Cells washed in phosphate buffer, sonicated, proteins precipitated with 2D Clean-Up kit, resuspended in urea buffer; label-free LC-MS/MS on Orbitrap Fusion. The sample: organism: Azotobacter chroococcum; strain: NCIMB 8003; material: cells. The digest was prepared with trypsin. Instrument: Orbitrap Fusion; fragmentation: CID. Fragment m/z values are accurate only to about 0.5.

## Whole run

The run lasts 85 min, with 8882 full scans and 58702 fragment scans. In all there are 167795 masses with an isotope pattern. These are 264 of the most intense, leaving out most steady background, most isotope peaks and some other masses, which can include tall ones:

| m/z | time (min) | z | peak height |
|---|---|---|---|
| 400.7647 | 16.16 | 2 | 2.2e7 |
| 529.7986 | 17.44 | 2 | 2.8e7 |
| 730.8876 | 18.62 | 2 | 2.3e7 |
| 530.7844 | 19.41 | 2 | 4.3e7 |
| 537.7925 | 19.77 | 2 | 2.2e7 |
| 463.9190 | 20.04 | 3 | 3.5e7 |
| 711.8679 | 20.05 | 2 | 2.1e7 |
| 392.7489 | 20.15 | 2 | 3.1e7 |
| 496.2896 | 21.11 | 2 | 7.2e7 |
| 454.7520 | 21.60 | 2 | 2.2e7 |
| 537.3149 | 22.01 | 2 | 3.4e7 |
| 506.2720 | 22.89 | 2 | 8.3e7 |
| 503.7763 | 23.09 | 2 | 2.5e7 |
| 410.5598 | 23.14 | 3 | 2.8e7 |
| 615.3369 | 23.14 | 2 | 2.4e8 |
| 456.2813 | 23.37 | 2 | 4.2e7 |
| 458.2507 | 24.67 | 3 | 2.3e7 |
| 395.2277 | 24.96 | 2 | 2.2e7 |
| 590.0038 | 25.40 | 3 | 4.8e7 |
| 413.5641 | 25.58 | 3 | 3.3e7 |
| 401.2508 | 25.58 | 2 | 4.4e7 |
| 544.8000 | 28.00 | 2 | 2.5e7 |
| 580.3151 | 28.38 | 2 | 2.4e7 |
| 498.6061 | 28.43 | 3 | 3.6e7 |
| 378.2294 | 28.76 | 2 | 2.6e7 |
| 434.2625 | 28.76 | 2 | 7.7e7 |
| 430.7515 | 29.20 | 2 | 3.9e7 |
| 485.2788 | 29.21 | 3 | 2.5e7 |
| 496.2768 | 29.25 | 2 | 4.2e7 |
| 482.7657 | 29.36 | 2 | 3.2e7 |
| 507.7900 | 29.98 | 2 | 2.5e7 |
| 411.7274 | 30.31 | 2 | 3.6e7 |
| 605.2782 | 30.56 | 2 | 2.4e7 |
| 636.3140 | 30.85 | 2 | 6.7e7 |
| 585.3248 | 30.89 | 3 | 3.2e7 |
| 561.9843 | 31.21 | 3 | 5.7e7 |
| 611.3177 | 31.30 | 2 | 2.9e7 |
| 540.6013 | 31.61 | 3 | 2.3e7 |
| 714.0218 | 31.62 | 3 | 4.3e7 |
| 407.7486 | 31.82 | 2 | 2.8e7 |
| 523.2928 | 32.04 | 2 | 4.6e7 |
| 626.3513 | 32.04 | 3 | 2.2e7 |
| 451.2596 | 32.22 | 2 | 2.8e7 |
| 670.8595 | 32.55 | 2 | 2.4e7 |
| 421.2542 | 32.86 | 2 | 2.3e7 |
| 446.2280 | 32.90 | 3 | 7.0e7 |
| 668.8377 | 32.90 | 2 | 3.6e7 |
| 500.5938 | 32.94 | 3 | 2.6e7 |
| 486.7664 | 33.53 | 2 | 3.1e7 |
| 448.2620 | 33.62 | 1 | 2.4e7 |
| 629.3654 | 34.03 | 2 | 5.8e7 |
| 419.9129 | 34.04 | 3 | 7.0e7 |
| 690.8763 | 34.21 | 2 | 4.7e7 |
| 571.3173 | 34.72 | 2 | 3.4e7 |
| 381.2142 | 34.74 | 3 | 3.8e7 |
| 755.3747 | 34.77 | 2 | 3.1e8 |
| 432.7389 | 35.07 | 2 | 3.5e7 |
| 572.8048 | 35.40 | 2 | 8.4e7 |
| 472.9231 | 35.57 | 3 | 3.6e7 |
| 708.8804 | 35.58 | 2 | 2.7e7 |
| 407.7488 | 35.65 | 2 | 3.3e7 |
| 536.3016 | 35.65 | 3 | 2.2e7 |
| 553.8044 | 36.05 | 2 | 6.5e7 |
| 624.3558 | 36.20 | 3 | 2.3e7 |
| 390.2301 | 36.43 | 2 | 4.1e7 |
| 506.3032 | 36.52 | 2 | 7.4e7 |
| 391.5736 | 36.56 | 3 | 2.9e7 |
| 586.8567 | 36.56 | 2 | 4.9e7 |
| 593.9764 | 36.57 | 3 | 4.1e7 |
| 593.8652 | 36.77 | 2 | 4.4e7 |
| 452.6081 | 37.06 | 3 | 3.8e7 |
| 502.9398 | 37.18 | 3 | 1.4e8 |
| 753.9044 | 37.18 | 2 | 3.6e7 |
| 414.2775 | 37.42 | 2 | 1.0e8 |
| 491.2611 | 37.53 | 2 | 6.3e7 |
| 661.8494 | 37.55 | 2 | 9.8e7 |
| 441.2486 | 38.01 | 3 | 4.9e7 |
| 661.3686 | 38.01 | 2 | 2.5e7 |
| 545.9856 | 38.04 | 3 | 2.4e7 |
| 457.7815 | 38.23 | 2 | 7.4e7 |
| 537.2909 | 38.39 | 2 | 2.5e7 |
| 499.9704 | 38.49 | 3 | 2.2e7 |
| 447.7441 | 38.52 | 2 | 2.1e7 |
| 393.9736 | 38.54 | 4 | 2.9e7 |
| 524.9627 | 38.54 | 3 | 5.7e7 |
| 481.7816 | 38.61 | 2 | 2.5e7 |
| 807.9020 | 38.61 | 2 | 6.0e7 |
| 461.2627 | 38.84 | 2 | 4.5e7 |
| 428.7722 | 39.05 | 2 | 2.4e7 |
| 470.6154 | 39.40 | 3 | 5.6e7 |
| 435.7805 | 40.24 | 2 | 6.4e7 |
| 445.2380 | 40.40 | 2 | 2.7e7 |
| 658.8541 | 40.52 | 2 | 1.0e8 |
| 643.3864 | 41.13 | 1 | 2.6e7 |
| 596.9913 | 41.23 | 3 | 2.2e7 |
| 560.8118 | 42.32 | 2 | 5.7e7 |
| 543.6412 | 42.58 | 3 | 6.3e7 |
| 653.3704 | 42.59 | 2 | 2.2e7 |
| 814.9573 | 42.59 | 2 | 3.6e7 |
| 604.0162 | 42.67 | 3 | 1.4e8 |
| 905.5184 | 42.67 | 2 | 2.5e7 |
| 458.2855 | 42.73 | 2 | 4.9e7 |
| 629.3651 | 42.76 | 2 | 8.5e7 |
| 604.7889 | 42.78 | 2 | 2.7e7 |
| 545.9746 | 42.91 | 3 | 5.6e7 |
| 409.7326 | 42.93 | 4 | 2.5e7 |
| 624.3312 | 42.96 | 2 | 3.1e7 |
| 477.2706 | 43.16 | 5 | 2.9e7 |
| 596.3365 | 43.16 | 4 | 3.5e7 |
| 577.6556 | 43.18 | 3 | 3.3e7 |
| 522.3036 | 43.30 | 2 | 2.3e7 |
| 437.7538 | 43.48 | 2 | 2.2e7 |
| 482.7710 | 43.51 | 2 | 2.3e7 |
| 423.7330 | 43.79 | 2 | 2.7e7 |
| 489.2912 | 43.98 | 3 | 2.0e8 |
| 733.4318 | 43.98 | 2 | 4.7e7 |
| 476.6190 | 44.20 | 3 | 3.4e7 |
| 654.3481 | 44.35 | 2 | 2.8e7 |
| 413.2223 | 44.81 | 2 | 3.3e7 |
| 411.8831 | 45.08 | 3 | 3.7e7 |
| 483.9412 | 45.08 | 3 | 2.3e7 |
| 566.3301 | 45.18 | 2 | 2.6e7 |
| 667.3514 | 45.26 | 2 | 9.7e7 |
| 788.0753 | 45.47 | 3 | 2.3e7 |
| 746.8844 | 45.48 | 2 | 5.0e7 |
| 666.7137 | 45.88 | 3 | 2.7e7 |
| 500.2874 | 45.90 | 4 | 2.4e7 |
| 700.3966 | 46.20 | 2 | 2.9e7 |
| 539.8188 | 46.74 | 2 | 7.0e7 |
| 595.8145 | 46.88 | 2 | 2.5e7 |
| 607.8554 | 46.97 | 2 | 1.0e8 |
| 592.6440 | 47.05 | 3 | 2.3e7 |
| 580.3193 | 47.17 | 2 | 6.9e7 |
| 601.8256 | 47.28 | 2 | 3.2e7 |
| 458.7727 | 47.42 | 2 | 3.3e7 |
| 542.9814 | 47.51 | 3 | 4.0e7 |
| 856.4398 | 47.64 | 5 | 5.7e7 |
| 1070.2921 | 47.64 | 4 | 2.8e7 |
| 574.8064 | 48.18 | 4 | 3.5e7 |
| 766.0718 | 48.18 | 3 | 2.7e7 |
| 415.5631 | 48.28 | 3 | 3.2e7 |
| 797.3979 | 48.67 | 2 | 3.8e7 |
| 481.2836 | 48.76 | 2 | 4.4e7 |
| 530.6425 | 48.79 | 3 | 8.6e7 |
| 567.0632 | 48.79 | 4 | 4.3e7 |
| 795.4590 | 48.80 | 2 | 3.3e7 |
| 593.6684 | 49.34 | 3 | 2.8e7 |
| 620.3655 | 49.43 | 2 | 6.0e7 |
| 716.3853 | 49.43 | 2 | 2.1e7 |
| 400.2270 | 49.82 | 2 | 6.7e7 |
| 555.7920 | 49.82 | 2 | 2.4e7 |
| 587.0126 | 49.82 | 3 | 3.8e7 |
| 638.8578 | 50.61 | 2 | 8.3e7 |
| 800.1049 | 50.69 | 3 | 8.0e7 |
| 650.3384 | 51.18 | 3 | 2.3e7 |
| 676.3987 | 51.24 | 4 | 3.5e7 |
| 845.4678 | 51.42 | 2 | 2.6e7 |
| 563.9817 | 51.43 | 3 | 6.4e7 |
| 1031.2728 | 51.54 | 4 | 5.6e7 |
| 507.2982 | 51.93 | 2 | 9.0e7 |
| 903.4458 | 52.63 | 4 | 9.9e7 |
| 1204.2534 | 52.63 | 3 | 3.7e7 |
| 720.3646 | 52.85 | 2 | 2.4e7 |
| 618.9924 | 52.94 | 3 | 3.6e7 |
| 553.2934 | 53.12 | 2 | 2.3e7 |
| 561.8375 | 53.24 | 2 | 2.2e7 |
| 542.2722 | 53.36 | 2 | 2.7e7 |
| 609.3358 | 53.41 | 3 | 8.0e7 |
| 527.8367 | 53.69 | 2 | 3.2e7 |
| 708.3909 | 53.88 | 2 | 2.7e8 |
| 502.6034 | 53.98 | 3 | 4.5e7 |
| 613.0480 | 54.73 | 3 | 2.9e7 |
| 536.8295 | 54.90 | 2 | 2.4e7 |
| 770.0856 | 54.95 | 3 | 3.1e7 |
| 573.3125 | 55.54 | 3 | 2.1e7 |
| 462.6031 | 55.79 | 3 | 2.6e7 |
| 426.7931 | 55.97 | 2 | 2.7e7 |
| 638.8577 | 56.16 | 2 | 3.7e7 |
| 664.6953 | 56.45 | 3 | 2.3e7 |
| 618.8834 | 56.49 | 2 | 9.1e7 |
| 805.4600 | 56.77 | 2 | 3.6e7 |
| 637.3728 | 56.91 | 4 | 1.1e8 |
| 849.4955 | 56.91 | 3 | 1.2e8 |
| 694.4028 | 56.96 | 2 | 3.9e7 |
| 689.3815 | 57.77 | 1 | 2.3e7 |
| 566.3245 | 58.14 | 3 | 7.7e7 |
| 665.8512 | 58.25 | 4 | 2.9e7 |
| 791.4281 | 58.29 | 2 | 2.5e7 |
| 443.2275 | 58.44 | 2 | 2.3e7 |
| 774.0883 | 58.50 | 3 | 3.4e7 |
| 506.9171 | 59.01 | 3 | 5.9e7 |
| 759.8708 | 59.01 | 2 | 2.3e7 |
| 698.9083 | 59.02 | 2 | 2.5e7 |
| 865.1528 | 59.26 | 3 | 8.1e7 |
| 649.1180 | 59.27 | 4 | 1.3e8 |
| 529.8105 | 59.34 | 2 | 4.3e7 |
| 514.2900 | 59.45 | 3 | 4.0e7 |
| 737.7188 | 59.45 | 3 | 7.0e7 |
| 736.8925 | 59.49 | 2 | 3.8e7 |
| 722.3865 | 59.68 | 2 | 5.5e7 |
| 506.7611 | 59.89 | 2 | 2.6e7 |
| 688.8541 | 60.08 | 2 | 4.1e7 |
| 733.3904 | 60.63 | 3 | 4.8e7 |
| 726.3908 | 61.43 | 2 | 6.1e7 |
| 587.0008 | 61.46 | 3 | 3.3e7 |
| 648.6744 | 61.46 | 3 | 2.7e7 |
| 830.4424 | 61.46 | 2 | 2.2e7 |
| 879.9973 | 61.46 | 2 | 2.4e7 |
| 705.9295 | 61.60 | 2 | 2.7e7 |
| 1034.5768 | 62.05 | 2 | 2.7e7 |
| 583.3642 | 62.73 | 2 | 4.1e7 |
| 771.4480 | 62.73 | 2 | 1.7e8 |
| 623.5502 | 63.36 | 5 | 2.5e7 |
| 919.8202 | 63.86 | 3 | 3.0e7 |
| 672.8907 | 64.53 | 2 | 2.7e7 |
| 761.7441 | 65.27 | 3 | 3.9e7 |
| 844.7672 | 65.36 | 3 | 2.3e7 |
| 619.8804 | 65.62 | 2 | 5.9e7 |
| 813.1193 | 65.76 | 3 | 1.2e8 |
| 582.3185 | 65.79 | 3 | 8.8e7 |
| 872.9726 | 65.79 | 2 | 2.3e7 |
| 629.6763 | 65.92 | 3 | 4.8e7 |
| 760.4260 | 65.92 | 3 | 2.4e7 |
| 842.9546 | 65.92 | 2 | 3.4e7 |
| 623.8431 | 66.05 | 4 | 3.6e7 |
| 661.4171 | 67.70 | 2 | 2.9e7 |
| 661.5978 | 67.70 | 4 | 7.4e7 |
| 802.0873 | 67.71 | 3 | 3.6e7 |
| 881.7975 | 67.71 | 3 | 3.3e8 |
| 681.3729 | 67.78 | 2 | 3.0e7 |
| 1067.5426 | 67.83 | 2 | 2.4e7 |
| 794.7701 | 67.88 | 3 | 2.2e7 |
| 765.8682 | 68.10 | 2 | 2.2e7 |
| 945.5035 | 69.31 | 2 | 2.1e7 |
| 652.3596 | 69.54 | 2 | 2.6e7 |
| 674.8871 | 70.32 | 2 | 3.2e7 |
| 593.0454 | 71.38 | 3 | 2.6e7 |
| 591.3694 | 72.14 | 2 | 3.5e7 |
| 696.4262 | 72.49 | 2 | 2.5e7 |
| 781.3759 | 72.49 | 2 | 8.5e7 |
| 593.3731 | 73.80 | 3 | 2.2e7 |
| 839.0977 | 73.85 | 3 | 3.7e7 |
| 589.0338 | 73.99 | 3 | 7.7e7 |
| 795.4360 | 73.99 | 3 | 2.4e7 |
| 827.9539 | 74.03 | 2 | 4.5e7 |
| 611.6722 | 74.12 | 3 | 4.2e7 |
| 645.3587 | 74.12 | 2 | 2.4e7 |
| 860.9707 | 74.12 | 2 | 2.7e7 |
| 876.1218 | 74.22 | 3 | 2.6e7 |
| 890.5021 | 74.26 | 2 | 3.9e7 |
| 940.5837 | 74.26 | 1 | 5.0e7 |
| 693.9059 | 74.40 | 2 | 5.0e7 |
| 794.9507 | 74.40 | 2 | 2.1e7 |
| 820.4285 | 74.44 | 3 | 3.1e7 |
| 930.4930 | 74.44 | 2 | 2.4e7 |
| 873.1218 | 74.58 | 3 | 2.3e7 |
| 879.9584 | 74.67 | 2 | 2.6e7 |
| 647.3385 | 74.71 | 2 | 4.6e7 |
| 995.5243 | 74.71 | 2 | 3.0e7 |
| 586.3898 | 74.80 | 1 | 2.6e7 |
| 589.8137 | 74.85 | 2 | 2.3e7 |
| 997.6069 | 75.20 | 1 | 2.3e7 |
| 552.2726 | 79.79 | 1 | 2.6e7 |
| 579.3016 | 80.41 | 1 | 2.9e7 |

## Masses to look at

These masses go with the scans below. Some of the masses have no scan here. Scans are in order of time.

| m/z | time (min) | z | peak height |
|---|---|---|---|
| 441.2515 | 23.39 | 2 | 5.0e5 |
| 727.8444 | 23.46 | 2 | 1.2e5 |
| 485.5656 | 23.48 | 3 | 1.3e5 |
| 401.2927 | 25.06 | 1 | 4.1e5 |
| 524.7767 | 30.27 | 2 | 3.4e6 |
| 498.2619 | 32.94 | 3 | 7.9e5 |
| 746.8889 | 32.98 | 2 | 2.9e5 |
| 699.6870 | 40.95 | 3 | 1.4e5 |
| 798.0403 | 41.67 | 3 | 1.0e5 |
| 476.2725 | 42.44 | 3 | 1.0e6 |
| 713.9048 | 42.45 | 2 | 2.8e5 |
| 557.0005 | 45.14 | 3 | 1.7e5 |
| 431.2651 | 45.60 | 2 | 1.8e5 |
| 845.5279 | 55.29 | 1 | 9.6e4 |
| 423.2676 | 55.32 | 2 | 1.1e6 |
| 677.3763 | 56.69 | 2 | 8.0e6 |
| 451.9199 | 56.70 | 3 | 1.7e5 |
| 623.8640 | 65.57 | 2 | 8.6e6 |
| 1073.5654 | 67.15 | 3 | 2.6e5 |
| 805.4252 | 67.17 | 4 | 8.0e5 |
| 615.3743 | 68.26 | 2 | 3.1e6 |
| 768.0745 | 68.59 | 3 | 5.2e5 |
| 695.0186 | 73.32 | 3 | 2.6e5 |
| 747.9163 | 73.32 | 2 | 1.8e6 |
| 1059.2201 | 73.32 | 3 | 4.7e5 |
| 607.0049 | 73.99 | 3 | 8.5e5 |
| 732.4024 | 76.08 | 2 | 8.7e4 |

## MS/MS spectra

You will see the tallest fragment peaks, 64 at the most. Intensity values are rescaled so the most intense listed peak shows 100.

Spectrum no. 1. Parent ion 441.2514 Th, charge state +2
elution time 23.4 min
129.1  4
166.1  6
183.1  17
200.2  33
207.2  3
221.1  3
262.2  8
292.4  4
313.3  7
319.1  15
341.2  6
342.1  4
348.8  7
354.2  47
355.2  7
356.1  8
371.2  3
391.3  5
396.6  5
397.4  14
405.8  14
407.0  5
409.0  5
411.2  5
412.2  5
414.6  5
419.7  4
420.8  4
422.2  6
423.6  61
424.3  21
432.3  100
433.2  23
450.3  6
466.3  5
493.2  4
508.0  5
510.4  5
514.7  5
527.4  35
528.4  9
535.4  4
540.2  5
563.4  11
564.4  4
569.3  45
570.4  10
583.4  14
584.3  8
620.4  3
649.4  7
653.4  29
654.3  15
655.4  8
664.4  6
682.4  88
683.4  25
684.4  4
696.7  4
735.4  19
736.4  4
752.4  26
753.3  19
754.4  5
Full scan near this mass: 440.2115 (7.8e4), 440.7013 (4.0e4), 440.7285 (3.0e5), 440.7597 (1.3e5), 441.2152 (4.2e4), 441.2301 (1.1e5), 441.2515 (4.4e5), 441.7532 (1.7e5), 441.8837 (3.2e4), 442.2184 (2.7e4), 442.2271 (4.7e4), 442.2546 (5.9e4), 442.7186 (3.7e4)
Likeliest peptide: AQLHIGDK (high)
Assignments: 682.4 y6, 569.3 y5, 200.2 b2, 683.4 y6 iso1, 735.4 b7, 183.1 b2-NH3, 319.1 y3, 405.8 y7++, 563.4 b5, 570.4 y5 iso1, 262.2 y2, 313.3 b3, 664.4 y6-H2O, 450.3 b4, 736.4 b7 iso1, 129.1 y1-H2O, 564.4 b5 iso1, 535.4 a5, 620.4 b6

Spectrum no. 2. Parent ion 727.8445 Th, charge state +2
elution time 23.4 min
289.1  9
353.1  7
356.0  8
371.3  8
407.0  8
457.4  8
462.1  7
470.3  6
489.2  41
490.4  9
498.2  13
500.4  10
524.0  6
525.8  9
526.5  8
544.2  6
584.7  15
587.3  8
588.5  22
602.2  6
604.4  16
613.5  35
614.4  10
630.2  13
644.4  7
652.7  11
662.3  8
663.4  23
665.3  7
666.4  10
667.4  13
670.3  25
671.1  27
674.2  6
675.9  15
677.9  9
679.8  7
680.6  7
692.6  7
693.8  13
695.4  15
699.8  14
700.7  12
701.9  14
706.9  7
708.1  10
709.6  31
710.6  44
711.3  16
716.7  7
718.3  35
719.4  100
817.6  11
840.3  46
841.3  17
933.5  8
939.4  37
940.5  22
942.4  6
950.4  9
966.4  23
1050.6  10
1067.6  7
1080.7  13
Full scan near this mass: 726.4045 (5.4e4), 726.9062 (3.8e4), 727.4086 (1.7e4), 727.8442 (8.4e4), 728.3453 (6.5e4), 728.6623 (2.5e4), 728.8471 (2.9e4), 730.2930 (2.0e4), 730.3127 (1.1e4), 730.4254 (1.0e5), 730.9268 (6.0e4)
Likeliest peptide: DNGTQVDHVNAER (high)
Assignments: 840.3 y7, 489.2 y4, 939.4 y8, 613.5 y11++, 670.3 y12++, 966.4 b9, 940.5 y8 iso1, 841.3 y7 iso1, 584.7 y10++, 498.2 b5-H2O, 490.4 y4 iso1, 1067.6 y9, 470.3 y8++

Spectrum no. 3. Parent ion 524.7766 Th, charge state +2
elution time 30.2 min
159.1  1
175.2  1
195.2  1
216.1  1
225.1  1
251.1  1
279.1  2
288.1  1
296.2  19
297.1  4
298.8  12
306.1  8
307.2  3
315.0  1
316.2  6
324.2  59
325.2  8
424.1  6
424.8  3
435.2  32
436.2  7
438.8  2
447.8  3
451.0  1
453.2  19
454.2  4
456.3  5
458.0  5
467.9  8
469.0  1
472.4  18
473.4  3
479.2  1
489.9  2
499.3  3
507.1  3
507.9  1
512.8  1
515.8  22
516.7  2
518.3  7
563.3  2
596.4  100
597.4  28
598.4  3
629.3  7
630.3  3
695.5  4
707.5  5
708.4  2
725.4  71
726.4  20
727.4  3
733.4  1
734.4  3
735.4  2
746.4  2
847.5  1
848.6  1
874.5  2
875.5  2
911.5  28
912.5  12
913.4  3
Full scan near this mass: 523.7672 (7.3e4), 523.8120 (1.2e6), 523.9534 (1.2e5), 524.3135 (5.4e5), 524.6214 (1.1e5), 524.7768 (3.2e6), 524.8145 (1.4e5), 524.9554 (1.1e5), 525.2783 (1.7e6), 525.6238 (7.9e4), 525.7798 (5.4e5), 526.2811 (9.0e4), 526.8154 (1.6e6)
Likeliest peptide: HWEPPVQR (fairly high)
Assignments: 596.4 y5, 725.4 y6, 324.2 b2, 435.2 b3-H2O, 911.5 y7, 597.4 y5 iso1, 515.8 precursor-H2O++, 726.4 y6 iso1, 453.2 b3, 296.2 a2, 912.5 y7 iso1, 298.8 y5++, 306.1 b2-H2O, 629.3 b5-H2O, 456.3 y7++, 707.5 y6-H2O, 454.2 b3 iso1, 499.3 y4, 874.5 b7, 746.4 b6, 875.5 b7 iso1

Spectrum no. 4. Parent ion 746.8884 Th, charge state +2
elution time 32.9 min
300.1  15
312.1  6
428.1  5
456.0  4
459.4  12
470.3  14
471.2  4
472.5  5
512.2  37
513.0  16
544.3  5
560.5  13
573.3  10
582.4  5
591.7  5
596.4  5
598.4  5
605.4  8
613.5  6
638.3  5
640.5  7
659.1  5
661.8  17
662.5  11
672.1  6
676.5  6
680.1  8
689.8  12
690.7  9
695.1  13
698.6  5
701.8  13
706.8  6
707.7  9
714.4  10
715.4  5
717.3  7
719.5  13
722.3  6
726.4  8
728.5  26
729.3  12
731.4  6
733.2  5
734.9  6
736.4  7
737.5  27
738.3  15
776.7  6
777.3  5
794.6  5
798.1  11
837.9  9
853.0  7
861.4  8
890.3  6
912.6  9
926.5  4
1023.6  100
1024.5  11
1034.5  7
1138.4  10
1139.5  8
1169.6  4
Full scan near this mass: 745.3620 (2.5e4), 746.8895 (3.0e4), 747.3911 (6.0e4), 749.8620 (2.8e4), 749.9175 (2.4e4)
Likeliest peptide: AVLADPAGSDHGNIR (high)
Assignments: 1023.6 y10, 512.2 y10++, 661.8 y13++, 470.3 b5, 695.1 b8, 459.4 y4, 1024.5 y10 iso1, 1138.4 y11, 605.4 y12++, 1139.5 y11 iso1, 1034.5 b11, 638.3 b7, 596.4 y5, 926.5 y9, 471.2 b5 iso1

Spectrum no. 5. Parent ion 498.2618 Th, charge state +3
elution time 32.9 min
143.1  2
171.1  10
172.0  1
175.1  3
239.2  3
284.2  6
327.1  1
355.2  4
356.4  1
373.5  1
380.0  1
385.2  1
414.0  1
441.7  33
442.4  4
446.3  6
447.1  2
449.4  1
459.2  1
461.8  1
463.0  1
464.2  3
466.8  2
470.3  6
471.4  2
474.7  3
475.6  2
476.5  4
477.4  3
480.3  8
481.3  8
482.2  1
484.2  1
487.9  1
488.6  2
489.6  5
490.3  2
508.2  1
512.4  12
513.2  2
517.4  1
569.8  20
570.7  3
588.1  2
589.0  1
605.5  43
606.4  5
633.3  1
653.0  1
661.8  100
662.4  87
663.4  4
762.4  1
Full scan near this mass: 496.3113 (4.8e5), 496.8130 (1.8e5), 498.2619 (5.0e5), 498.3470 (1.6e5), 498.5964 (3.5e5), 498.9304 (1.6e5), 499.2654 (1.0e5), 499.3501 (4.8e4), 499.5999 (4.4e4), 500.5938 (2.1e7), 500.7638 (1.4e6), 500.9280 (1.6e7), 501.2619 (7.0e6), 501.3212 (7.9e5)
The same neutral mass as scan 4, at another charge and at about the same time. The peaks in common include scan 4's b5, y10++, y12++ and y13++.
Likeliest peptide: AVLADPAGSDHGNIR (high)
Assignments: 661.8 y13++, 605.5 y12++, 441.7 y13+++, 569.8 y11++, 512.4 y10++, 171.1 b2, 284.2 b3, 470.3 b5, 355.2 b4, 175.1 y1, 143.1 a2, 471.4 b5 iso1

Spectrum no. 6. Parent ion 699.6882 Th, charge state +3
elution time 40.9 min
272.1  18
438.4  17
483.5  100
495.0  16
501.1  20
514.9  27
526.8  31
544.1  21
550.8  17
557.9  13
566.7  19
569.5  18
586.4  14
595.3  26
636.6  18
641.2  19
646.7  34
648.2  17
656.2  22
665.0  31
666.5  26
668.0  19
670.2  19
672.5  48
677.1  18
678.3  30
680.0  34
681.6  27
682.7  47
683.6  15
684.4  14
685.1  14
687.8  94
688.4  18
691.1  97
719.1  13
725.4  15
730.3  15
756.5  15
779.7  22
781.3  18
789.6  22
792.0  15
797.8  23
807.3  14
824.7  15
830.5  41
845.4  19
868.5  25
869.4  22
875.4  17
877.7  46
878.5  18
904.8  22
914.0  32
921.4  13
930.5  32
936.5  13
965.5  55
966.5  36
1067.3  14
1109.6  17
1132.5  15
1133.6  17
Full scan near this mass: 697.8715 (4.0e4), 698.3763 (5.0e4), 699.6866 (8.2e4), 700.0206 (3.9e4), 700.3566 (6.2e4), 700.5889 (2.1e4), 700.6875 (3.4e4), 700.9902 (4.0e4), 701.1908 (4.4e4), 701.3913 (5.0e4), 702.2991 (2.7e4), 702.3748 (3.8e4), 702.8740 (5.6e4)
Likeliest peptide: unidentified

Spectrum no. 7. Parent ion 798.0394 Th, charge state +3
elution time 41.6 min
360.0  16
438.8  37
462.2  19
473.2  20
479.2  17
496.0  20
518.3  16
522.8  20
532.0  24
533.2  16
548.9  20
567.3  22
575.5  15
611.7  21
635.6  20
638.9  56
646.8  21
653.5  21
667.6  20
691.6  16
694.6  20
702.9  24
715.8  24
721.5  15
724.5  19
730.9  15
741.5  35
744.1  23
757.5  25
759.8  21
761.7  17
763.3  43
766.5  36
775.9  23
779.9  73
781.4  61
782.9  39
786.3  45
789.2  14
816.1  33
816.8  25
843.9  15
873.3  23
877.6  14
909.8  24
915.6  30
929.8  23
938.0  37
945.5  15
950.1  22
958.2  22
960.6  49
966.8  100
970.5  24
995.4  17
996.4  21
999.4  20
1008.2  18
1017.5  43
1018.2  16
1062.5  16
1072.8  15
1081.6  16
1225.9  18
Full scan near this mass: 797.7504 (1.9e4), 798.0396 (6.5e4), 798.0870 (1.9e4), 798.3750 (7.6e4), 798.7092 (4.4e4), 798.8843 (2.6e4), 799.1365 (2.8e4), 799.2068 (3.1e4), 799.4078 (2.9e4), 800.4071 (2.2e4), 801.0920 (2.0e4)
Likeliest peptide: DDETGEDLIQREDDKEETVR (high)
Assignments: 966.8 y16++, 638.9 y10++, 1017.5 y17++, 938.0 y15++, 438.8 y7++, 816.1 y13++, 816.8 b14++, 702.9 y11++, 970.5 b9-H2O, 744.1 b7-H2O, 873.3 y14++, 759.8 y12++ or y19+++, 1081.6 y18++, 518.3 b5, 360.0 b3, 721.5 y18+++

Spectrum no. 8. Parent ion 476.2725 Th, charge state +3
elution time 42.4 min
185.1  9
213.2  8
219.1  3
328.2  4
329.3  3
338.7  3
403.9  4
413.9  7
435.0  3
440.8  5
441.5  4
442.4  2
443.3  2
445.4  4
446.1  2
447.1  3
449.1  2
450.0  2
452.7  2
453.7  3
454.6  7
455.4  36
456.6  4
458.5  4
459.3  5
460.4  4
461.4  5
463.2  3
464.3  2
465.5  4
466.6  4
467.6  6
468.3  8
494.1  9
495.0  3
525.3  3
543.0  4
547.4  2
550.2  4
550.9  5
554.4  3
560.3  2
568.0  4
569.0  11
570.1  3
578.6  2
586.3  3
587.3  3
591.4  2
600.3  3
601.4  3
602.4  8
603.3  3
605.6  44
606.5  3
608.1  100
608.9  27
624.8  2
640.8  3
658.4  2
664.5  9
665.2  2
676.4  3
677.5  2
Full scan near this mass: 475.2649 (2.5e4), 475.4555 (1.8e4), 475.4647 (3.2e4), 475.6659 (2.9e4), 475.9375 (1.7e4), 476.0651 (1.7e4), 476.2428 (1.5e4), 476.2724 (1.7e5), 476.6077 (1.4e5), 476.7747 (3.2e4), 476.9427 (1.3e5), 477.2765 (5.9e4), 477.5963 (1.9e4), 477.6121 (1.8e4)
Likeliest peptide: VIDLC[Carbamidomethyl]APIGKGQR (fairly high)
Assignments: 608.1 y11++, 185.1 a2, 494.1 y9++, 664.5 y12++, 213.2 b2, 328.2 b3, 601.4 b5, 658.4 y6

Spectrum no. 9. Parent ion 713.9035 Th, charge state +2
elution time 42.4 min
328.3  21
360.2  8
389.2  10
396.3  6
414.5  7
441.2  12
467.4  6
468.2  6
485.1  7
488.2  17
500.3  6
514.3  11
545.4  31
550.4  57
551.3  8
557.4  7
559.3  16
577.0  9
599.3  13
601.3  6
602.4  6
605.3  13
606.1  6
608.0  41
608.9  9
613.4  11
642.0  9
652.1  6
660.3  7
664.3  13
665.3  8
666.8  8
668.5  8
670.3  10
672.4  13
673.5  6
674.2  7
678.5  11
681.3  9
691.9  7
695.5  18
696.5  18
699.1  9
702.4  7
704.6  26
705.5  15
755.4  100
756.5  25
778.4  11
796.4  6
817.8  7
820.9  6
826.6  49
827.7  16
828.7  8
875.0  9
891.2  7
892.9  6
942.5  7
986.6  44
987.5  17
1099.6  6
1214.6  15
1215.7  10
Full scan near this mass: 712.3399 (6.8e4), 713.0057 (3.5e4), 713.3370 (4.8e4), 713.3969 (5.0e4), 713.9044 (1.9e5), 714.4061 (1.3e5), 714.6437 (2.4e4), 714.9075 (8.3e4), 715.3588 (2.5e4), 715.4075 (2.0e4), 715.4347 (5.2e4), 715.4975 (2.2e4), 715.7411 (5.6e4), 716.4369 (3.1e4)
Same neutral mass as scan 8, at another charge and at about the same time. Recurring here: that scan's b3, b5 and y11++.
Likeliest peptide: VIDLC[Carbamidomethyl]APIGKGQR (high)
Assignments: 755.4 y7, 550.4 y10++, 826.6 y8, 986.6 y9, 608.0 y11++, 545.4 y5, 756.5 y7 iso1, 328.3 b3, 488.2 y4, 987.5 y9 iso1, 827.7 y8 iso1, 1214.6 y11, 672.4 b6, 441.2 b4, 1215.7 y11 iso1, 360.2 y3, 673.5 b6 iso1, 601.3 b5, 1099.6 y10

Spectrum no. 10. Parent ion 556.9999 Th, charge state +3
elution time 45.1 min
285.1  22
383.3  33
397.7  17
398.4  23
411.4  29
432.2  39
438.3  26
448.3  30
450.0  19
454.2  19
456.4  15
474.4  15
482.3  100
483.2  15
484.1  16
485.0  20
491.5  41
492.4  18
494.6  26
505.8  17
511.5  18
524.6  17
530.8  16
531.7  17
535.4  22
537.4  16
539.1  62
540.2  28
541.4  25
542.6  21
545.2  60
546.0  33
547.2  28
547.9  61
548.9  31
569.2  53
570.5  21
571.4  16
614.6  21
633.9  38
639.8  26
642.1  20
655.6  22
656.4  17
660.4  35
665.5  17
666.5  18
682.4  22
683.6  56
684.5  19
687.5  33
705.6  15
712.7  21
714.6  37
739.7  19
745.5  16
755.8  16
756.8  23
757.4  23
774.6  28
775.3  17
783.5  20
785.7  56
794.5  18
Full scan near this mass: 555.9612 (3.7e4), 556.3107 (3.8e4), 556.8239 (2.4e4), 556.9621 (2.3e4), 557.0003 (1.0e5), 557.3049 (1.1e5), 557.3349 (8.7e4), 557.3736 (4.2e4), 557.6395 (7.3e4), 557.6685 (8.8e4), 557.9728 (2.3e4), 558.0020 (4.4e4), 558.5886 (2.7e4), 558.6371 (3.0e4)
Likeliest peptide: LQRLPGETSNTLLVK (high)
Assignments: 714.6 y13++, 687.5 y6, 448.3 b8++, 774.6 y7, 438.3 y8++, 511.5 b4, 794.5 b7, 397.7 b7++, 665.5 b6

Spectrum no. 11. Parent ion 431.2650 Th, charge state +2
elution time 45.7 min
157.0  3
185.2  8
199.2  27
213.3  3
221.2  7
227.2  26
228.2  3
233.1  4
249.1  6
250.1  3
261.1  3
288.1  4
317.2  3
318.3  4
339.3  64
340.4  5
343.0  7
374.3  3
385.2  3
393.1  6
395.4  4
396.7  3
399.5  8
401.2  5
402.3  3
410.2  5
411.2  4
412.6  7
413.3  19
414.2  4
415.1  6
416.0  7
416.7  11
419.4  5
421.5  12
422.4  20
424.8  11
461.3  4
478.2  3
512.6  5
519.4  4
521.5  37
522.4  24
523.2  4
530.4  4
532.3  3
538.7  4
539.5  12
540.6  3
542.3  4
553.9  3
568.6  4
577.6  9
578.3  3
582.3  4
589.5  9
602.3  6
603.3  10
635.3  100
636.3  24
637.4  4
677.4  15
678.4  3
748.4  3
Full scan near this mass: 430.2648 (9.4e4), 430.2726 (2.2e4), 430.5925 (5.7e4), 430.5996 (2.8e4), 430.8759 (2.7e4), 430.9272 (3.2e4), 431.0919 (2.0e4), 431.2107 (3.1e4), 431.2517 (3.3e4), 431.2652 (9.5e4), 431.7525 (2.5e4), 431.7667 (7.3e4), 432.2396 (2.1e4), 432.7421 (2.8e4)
Likeliest peptide: LLLEVM[Oxidation]K (fairly high)
Assignments: 635.3 y5, 199.2 a2, 227.2 b2, 636.3 y5 iso1, 422.4 precursor-H2O++, 393.1 y3, 748.4 y6

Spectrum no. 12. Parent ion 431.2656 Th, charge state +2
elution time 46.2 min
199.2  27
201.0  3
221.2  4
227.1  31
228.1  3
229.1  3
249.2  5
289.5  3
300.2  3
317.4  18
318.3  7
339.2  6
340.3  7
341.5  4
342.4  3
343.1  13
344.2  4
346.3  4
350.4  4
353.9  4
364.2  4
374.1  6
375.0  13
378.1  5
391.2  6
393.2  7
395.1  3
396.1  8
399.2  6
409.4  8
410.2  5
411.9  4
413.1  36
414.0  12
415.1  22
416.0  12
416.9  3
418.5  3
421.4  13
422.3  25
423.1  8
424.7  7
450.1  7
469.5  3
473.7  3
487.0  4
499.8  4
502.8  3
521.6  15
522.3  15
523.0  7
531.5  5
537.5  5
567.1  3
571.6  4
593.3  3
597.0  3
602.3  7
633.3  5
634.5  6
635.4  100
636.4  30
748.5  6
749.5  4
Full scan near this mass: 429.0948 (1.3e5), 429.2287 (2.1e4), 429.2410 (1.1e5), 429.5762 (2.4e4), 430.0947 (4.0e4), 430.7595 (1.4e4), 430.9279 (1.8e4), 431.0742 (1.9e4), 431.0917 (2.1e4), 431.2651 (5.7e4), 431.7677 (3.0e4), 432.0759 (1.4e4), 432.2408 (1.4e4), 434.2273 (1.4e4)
The same precursor as scan 11. Recurring here: that scan's b2, y3, y5 and y6.
Likeliest peptide: LLLEVM[Oxidation]K (fairly high)
Assignments: 635.4 y5, 227.1 b2, 636.4 y5 iso1, 199.2 a2, 422.3 precursor-H2O++, 522.3 y4, 375.0 y6++, 393.2 y3, 340.3 b3, 748.5 y6

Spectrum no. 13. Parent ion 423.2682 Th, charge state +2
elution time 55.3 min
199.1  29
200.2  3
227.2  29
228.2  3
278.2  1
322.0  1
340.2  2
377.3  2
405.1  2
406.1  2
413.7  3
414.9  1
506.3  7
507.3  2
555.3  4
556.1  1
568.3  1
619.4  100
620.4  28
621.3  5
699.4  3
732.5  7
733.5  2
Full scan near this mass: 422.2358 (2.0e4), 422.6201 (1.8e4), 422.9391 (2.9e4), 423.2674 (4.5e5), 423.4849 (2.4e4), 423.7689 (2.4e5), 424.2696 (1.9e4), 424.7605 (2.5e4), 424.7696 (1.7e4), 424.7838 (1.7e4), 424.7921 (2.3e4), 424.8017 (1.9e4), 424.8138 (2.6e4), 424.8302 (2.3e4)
Against scan 11, this peptide measures about 15.99 Da lighter. Recurring here: that scan's b2. Moved by the same mass: that scan's y3 to 377.3, y5 to 619.4, y6 to 732.5.
Likeliest peptide: LLLEVMK (high)
Assignments: 619.4 y5, 199.1 a2, 227.2 b2, 620.4 y5 iso1, 732.5 y6, 506.3 y4, 699.4 b6, 733.5 y6 iso1, 507.3 y4 iso1, 377.3 y3, 278.2 y2

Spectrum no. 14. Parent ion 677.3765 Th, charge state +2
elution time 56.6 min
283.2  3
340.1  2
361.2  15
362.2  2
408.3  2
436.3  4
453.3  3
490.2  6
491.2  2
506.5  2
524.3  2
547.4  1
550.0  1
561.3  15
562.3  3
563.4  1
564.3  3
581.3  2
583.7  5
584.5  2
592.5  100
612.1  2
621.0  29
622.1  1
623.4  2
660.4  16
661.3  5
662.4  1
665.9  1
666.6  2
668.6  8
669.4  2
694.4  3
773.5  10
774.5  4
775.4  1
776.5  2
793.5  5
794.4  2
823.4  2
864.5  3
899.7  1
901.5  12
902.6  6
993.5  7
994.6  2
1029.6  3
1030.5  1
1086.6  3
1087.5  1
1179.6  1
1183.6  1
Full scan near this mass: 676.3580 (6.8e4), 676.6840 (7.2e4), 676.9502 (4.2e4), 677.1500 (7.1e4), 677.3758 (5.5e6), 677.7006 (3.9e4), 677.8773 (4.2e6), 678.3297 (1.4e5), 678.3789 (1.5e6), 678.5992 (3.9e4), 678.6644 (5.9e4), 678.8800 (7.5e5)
Likeliest peptide: IGPGQQIVAEWR (high)
Assignments: 592.5 y10++, 621.0 y11++, 660.4 y5, 561.3 y4, 361.2 y2, 901.5 y7, 773.5 y6, 668.6 precursor-H2O++, 993.5 b10, 490.2 y3, 902.6 y7 iso1, 661.3 y5 iso1, 793.5 b8, 436.3 b5-NH3, 774.5 y6 iso1, 562.3 y4 iso1, 564.3 b6-NH3, 1086.6 y9, 453.3 b5, 864.5 b9, 1029.6 y8, 694.4 b7, 794.4 b8 iso1, 581.3 b6, 491.2 y3 iso1, 362.2 y2 iso1, 994.6 b10 iso1, 1179.6 b11, 1087.5 y9 iso1, 1030.5 y8 iso1

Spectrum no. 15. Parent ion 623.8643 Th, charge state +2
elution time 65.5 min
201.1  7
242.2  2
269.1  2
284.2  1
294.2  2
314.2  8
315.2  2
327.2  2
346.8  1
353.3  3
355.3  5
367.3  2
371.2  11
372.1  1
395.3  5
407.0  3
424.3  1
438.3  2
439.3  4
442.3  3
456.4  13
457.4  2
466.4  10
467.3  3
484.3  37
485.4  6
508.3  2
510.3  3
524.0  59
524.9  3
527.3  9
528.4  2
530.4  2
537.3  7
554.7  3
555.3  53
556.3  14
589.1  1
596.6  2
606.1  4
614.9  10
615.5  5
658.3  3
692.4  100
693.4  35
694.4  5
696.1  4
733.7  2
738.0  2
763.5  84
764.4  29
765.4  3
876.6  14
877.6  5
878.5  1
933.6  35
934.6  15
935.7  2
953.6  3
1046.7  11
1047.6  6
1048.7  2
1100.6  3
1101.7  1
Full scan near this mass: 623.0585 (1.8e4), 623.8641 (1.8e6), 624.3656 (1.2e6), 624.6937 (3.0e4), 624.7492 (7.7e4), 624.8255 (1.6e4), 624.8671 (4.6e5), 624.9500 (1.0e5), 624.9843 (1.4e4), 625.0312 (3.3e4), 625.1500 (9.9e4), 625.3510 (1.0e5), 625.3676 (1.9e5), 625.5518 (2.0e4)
Likeliest peptide: AELGLAPSTLFK (high)
Assignments: 692.4 y6, 763.5 y7, 524.0 y10++, 555.3 b6, 484.3 b5, 933.6 y9, 693.4 y6 iso1, 764.4 y7 iso1, 934.6 y9 iso1, 876.6 y8, 556.3 b6 iso1, 456.4 a5, 1046.7 y10, 371.2 b4, 614.9 precursor-H2O++, 466.4 b5-H2O, 527.3 a6, 314.2 b3, 537.3 b6-H2O, 201.1 b2, 485.4 b5 iso1, 1047.6 y10 iso1, 877.6 y8 iso1, 353.3 b4-H2O, 953.6 b10, 1100.6 b11, 294.2 y2, 508.3 y4, 1101.7 b11 iso1, 372.1 b4 iso1

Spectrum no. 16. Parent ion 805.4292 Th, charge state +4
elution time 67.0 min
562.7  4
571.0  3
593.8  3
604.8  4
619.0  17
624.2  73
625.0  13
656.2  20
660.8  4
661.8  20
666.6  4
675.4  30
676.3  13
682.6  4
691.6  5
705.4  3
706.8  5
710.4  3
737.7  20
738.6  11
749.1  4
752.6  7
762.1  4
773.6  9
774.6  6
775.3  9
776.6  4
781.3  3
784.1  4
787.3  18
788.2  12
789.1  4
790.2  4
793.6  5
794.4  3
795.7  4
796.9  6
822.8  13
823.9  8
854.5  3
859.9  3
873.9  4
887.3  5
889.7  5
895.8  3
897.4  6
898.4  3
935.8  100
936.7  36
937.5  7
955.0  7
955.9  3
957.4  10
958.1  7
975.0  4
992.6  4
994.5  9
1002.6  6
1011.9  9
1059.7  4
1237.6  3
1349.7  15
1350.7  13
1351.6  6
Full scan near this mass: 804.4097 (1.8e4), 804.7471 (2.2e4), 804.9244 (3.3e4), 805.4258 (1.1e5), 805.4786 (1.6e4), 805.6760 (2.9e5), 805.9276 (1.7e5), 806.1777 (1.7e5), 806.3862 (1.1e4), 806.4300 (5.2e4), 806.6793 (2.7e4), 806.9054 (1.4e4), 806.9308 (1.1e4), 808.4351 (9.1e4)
Likeliest peptide: WYGQPHGAPELLPEAVYGLPEVNREQIR (high)
Assignments: 935.8 y16++, 624.2 y16+++, 675.4 b12++, 737.7 y12++, 661.8 y17+++, 787.3 y13++, 619.0 b11++, 1349.7 b12, 1350.7 b12 iso1, 822.8 y14++, 957.4 y26+++, 994.5 b9, 1011.9 y27+++, 955.0 b17++, 897.4 b8, 898.4 b8 iso1

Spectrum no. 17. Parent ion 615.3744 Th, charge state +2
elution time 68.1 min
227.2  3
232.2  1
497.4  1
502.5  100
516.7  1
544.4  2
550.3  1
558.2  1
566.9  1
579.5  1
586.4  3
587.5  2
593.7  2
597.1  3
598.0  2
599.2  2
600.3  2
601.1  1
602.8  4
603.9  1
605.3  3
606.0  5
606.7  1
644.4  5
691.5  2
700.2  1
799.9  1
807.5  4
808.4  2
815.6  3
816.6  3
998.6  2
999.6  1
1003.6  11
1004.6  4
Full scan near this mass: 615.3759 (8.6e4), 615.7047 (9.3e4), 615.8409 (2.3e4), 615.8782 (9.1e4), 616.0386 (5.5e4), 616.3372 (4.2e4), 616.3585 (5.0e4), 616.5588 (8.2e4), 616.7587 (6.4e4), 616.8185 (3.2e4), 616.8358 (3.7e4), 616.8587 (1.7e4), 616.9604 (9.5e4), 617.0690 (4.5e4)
Likeliest peptide: LLPVYGEILGR (high)
Assignments: 502.5 y9++, 1003.6 y9, 644.4 y6, 807.5 y7, 1004.6 y9 iso1, 227.2 b2, 586.4 b5, 998.6 b9, 808.4 y7 iso1, 999.6 b9 iso1

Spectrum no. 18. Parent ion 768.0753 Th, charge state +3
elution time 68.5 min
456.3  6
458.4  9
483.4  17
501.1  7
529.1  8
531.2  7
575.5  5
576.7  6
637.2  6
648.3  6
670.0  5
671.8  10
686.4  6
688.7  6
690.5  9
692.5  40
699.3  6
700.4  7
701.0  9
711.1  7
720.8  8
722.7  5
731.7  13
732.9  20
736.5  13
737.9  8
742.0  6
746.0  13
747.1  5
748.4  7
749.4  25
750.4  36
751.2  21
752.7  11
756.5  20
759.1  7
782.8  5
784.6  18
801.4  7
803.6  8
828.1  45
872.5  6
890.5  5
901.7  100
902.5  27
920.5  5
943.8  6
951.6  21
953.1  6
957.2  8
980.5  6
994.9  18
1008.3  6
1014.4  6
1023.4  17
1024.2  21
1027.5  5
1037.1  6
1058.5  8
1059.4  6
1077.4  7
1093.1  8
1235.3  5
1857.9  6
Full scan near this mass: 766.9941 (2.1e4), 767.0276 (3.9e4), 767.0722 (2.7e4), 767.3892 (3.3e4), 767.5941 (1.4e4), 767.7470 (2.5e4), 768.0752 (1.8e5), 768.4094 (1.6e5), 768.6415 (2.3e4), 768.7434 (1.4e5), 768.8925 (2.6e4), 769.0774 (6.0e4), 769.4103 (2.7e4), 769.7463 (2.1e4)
Likeliest peptide: VSAGSVFSALPLNVGDQVDDRR (fairly high)
Assignments: 901.7 y16++, 828.1 y15++, 692.5 y12++, 749.4 y13++ or b16-H2O++, 994.9 y18++, 784.6 y14++, 483.4 b6-H2O, 1023.4 y19++, 671.8 b14++, 1093.1 y21-H2O++, 1058.5 y20++, 501.1 b6, 648.3 b7

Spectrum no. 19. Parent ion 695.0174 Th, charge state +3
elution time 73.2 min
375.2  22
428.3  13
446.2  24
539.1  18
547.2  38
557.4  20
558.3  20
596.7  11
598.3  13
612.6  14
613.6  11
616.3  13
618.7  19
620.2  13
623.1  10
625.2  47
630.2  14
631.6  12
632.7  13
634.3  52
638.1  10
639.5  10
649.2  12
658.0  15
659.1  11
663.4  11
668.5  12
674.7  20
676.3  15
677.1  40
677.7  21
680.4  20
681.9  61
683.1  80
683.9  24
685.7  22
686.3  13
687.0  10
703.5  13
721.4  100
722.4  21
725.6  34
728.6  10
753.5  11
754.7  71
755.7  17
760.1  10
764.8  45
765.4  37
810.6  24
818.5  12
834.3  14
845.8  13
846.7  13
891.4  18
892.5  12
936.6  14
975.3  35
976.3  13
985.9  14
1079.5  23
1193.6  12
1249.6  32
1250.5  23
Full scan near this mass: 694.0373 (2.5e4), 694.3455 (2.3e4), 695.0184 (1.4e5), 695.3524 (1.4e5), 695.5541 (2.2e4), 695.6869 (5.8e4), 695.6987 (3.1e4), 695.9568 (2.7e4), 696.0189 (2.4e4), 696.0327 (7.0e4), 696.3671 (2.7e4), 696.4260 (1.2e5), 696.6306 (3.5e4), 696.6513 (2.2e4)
Likeliest peptide: no reliable match

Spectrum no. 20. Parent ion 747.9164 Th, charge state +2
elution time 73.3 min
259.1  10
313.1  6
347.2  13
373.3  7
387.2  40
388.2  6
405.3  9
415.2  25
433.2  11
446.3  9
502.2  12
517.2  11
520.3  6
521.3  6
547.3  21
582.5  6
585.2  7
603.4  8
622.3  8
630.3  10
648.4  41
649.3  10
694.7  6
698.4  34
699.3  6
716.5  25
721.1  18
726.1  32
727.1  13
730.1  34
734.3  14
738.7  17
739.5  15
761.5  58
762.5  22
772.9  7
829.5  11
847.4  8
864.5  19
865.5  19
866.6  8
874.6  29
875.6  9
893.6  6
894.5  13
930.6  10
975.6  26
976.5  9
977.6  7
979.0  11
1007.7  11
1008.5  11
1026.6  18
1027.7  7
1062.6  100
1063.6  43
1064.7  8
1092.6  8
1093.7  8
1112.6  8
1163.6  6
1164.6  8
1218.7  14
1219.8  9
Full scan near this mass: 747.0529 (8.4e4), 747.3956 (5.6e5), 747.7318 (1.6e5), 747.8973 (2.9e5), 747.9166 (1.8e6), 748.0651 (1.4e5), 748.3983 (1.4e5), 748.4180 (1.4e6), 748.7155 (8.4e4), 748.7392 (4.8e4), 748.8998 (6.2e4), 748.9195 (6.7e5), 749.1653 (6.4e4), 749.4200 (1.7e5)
Likeliest peptide: EFGVSTILTTVAEK (high)
Assignments: 1062.6 y10, 761.5 y7, 1063.6 y10 iso1, 648.4 y6, 874.6 y8, 975.6 y9, 415.2 b4-H2O, 716.5 b7-H2O, 762.5 y7 iso1, 547.3 y5, 734.3 b7, 1218.7 y12, 347.2 y3, 502.2 b5-H2O, 829.5 b8-H2O, 433.2 b4, 649.3 y6 iso1, 630.3 y6-H2O, 259.1 b2-H2O or y2-NH3, 930.6 b9-H2O, 446.3 y4, 405.3 a4, 976.5 y9 iso1, 875.6 y8 iso1, 1219.8 y12 iso1, 847.4 b8, 603.4 b6-H2O, 520.3 b5

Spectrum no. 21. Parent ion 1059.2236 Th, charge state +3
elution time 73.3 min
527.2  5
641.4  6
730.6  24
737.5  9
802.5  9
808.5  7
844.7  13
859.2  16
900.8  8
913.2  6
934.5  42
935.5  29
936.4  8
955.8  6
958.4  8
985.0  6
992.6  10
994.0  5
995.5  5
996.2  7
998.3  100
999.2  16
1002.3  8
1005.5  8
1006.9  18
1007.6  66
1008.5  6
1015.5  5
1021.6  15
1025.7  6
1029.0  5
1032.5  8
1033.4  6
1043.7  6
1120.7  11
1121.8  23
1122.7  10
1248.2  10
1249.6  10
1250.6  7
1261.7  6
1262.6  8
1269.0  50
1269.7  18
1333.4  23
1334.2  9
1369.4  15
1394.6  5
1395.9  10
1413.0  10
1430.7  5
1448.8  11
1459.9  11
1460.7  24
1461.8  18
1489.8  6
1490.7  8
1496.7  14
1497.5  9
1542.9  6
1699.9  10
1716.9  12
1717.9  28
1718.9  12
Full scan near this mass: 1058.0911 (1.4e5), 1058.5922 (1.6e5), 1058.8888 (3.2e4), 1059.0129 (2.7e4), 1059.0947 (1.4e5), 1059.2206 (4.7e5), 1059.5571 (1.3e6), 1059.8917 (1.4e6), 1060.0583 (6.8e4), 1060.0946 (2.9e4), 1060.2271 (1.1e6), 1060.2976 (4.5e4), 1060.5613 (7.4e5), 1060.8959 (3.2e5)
Likeliest peptide: EQIEALAAQHGIDIGGLPIEDAPYSQAAAAR (fairly high)
Assignments: 934.5 y9, 935.5 y9 iso1, 730.6 y14++, 1121.8 b22++, 859.2 b17++, 1716.9 b17, 1120.7 y11, 1459.9 y14 or y29++, 1249.6 y12, 802.5 b16++, 737.5 b7-H2O, 900.8 y18++, 1005.5 y10, 958.4 y19++, 1250.6 y12 iso1, 808.5 b8-H2O, 1261.7 b12, 1489.8 b14

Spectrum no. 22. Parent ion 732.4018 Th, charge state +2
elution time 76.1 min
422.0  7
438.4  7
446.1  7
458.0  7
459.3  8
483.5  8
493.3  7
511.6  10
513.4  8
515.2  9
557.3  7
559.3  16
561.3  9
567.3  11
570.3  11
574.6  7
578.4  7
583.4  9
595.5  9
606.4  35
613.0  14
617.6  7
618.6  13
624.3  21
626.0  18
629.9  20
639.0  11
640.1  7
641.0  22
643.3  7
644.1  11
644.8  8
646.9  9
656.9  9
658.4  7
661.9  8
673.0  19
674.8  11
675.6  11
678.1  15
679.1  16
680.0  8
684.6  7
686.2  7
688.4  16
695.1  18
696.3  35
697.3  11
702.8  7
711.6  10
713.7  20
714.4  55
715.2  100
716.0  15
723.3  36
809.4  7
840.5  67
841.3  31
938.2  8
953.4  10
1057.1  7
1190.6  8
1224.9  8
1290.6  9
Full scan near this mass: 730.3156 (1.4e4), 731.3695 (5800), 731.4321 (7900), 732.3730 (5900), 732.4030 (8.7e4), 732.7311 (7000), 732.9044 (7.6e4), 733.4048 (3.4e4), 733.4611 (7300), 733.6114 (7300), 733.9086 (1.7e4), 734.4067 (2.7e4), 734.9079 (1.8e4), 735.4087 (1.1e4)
Likeliest peptide: FSIYLPLDLGASPA (fairly high)
Assignments: 840.5 y9, 723.3 precursor-H2O++, 606.4 b5-H2O, 624.3 b5, 953.4 y10, 515.2 y6, 1190.6 b11, 493.3 b4-H2O

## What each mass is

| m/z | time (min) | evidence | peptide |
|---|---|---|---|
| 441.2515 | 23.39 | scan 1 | AQLHIGDK |
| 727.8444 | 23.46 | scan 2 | DNGTQVDHVNAER |
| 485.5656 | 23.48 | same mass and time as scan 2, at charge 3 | DNGTQVDHVNAER |
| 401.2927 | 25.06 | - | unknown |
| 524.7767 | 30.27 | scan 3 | HWEPPVQR |
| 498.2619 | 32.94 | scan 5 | AVLADPAGSDHGNIR |
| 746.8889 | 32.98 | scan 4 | AVLADPAGSDHGNIR |
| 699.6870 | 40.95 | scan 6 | unknown |
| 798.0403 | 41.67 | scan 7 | DDETGEDLIQREDDKEETVR |
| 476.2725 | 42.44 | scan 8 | VIDLC[Carbamidomethyl]APIGKGQR |
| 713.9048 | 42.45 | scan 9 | VIDLC[Carbamidomethyl]APIGKGQR |
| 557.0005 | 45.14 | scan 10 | LQRLPGETSNTLLVK |
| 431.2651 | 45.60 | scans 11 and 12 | LLLEVM[Oxidation]K |
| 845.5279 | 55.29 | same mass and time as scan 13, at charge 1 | LLLEVMK |
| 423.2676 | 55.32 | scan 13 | LLLEVMK |
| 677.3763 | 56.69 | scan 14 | IGPGQQIVAEWR |
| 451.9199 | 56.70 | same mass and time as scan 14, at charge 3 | IGPGQQIVAEWR |
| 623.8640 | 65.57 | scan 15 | AELGLAPSTLFK |
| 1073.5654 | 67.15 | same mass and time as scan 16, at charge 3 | WYGQPHGAPELLPEAVYGLPEVNREQIR |
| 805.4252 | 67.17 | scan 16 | WYGQPHGAPELLPEAVYGLPEVNREQIR |
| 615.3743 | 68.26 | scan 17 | LLPVYGEILGR |
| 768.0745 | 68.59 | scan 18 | VSAGSVFSALPLNVGDQVDDRR |
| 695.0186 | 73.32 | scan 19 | unknown |
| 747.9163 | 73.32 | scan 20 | EFGVSTILTTVAEK |
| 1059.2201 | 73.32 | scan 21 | EQIEALAAQHGIDIGGLPIEDAPYSQAAAAR |
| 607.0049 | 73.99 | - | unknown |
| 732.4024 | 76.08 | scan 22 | FSIYLPLDLGASPA |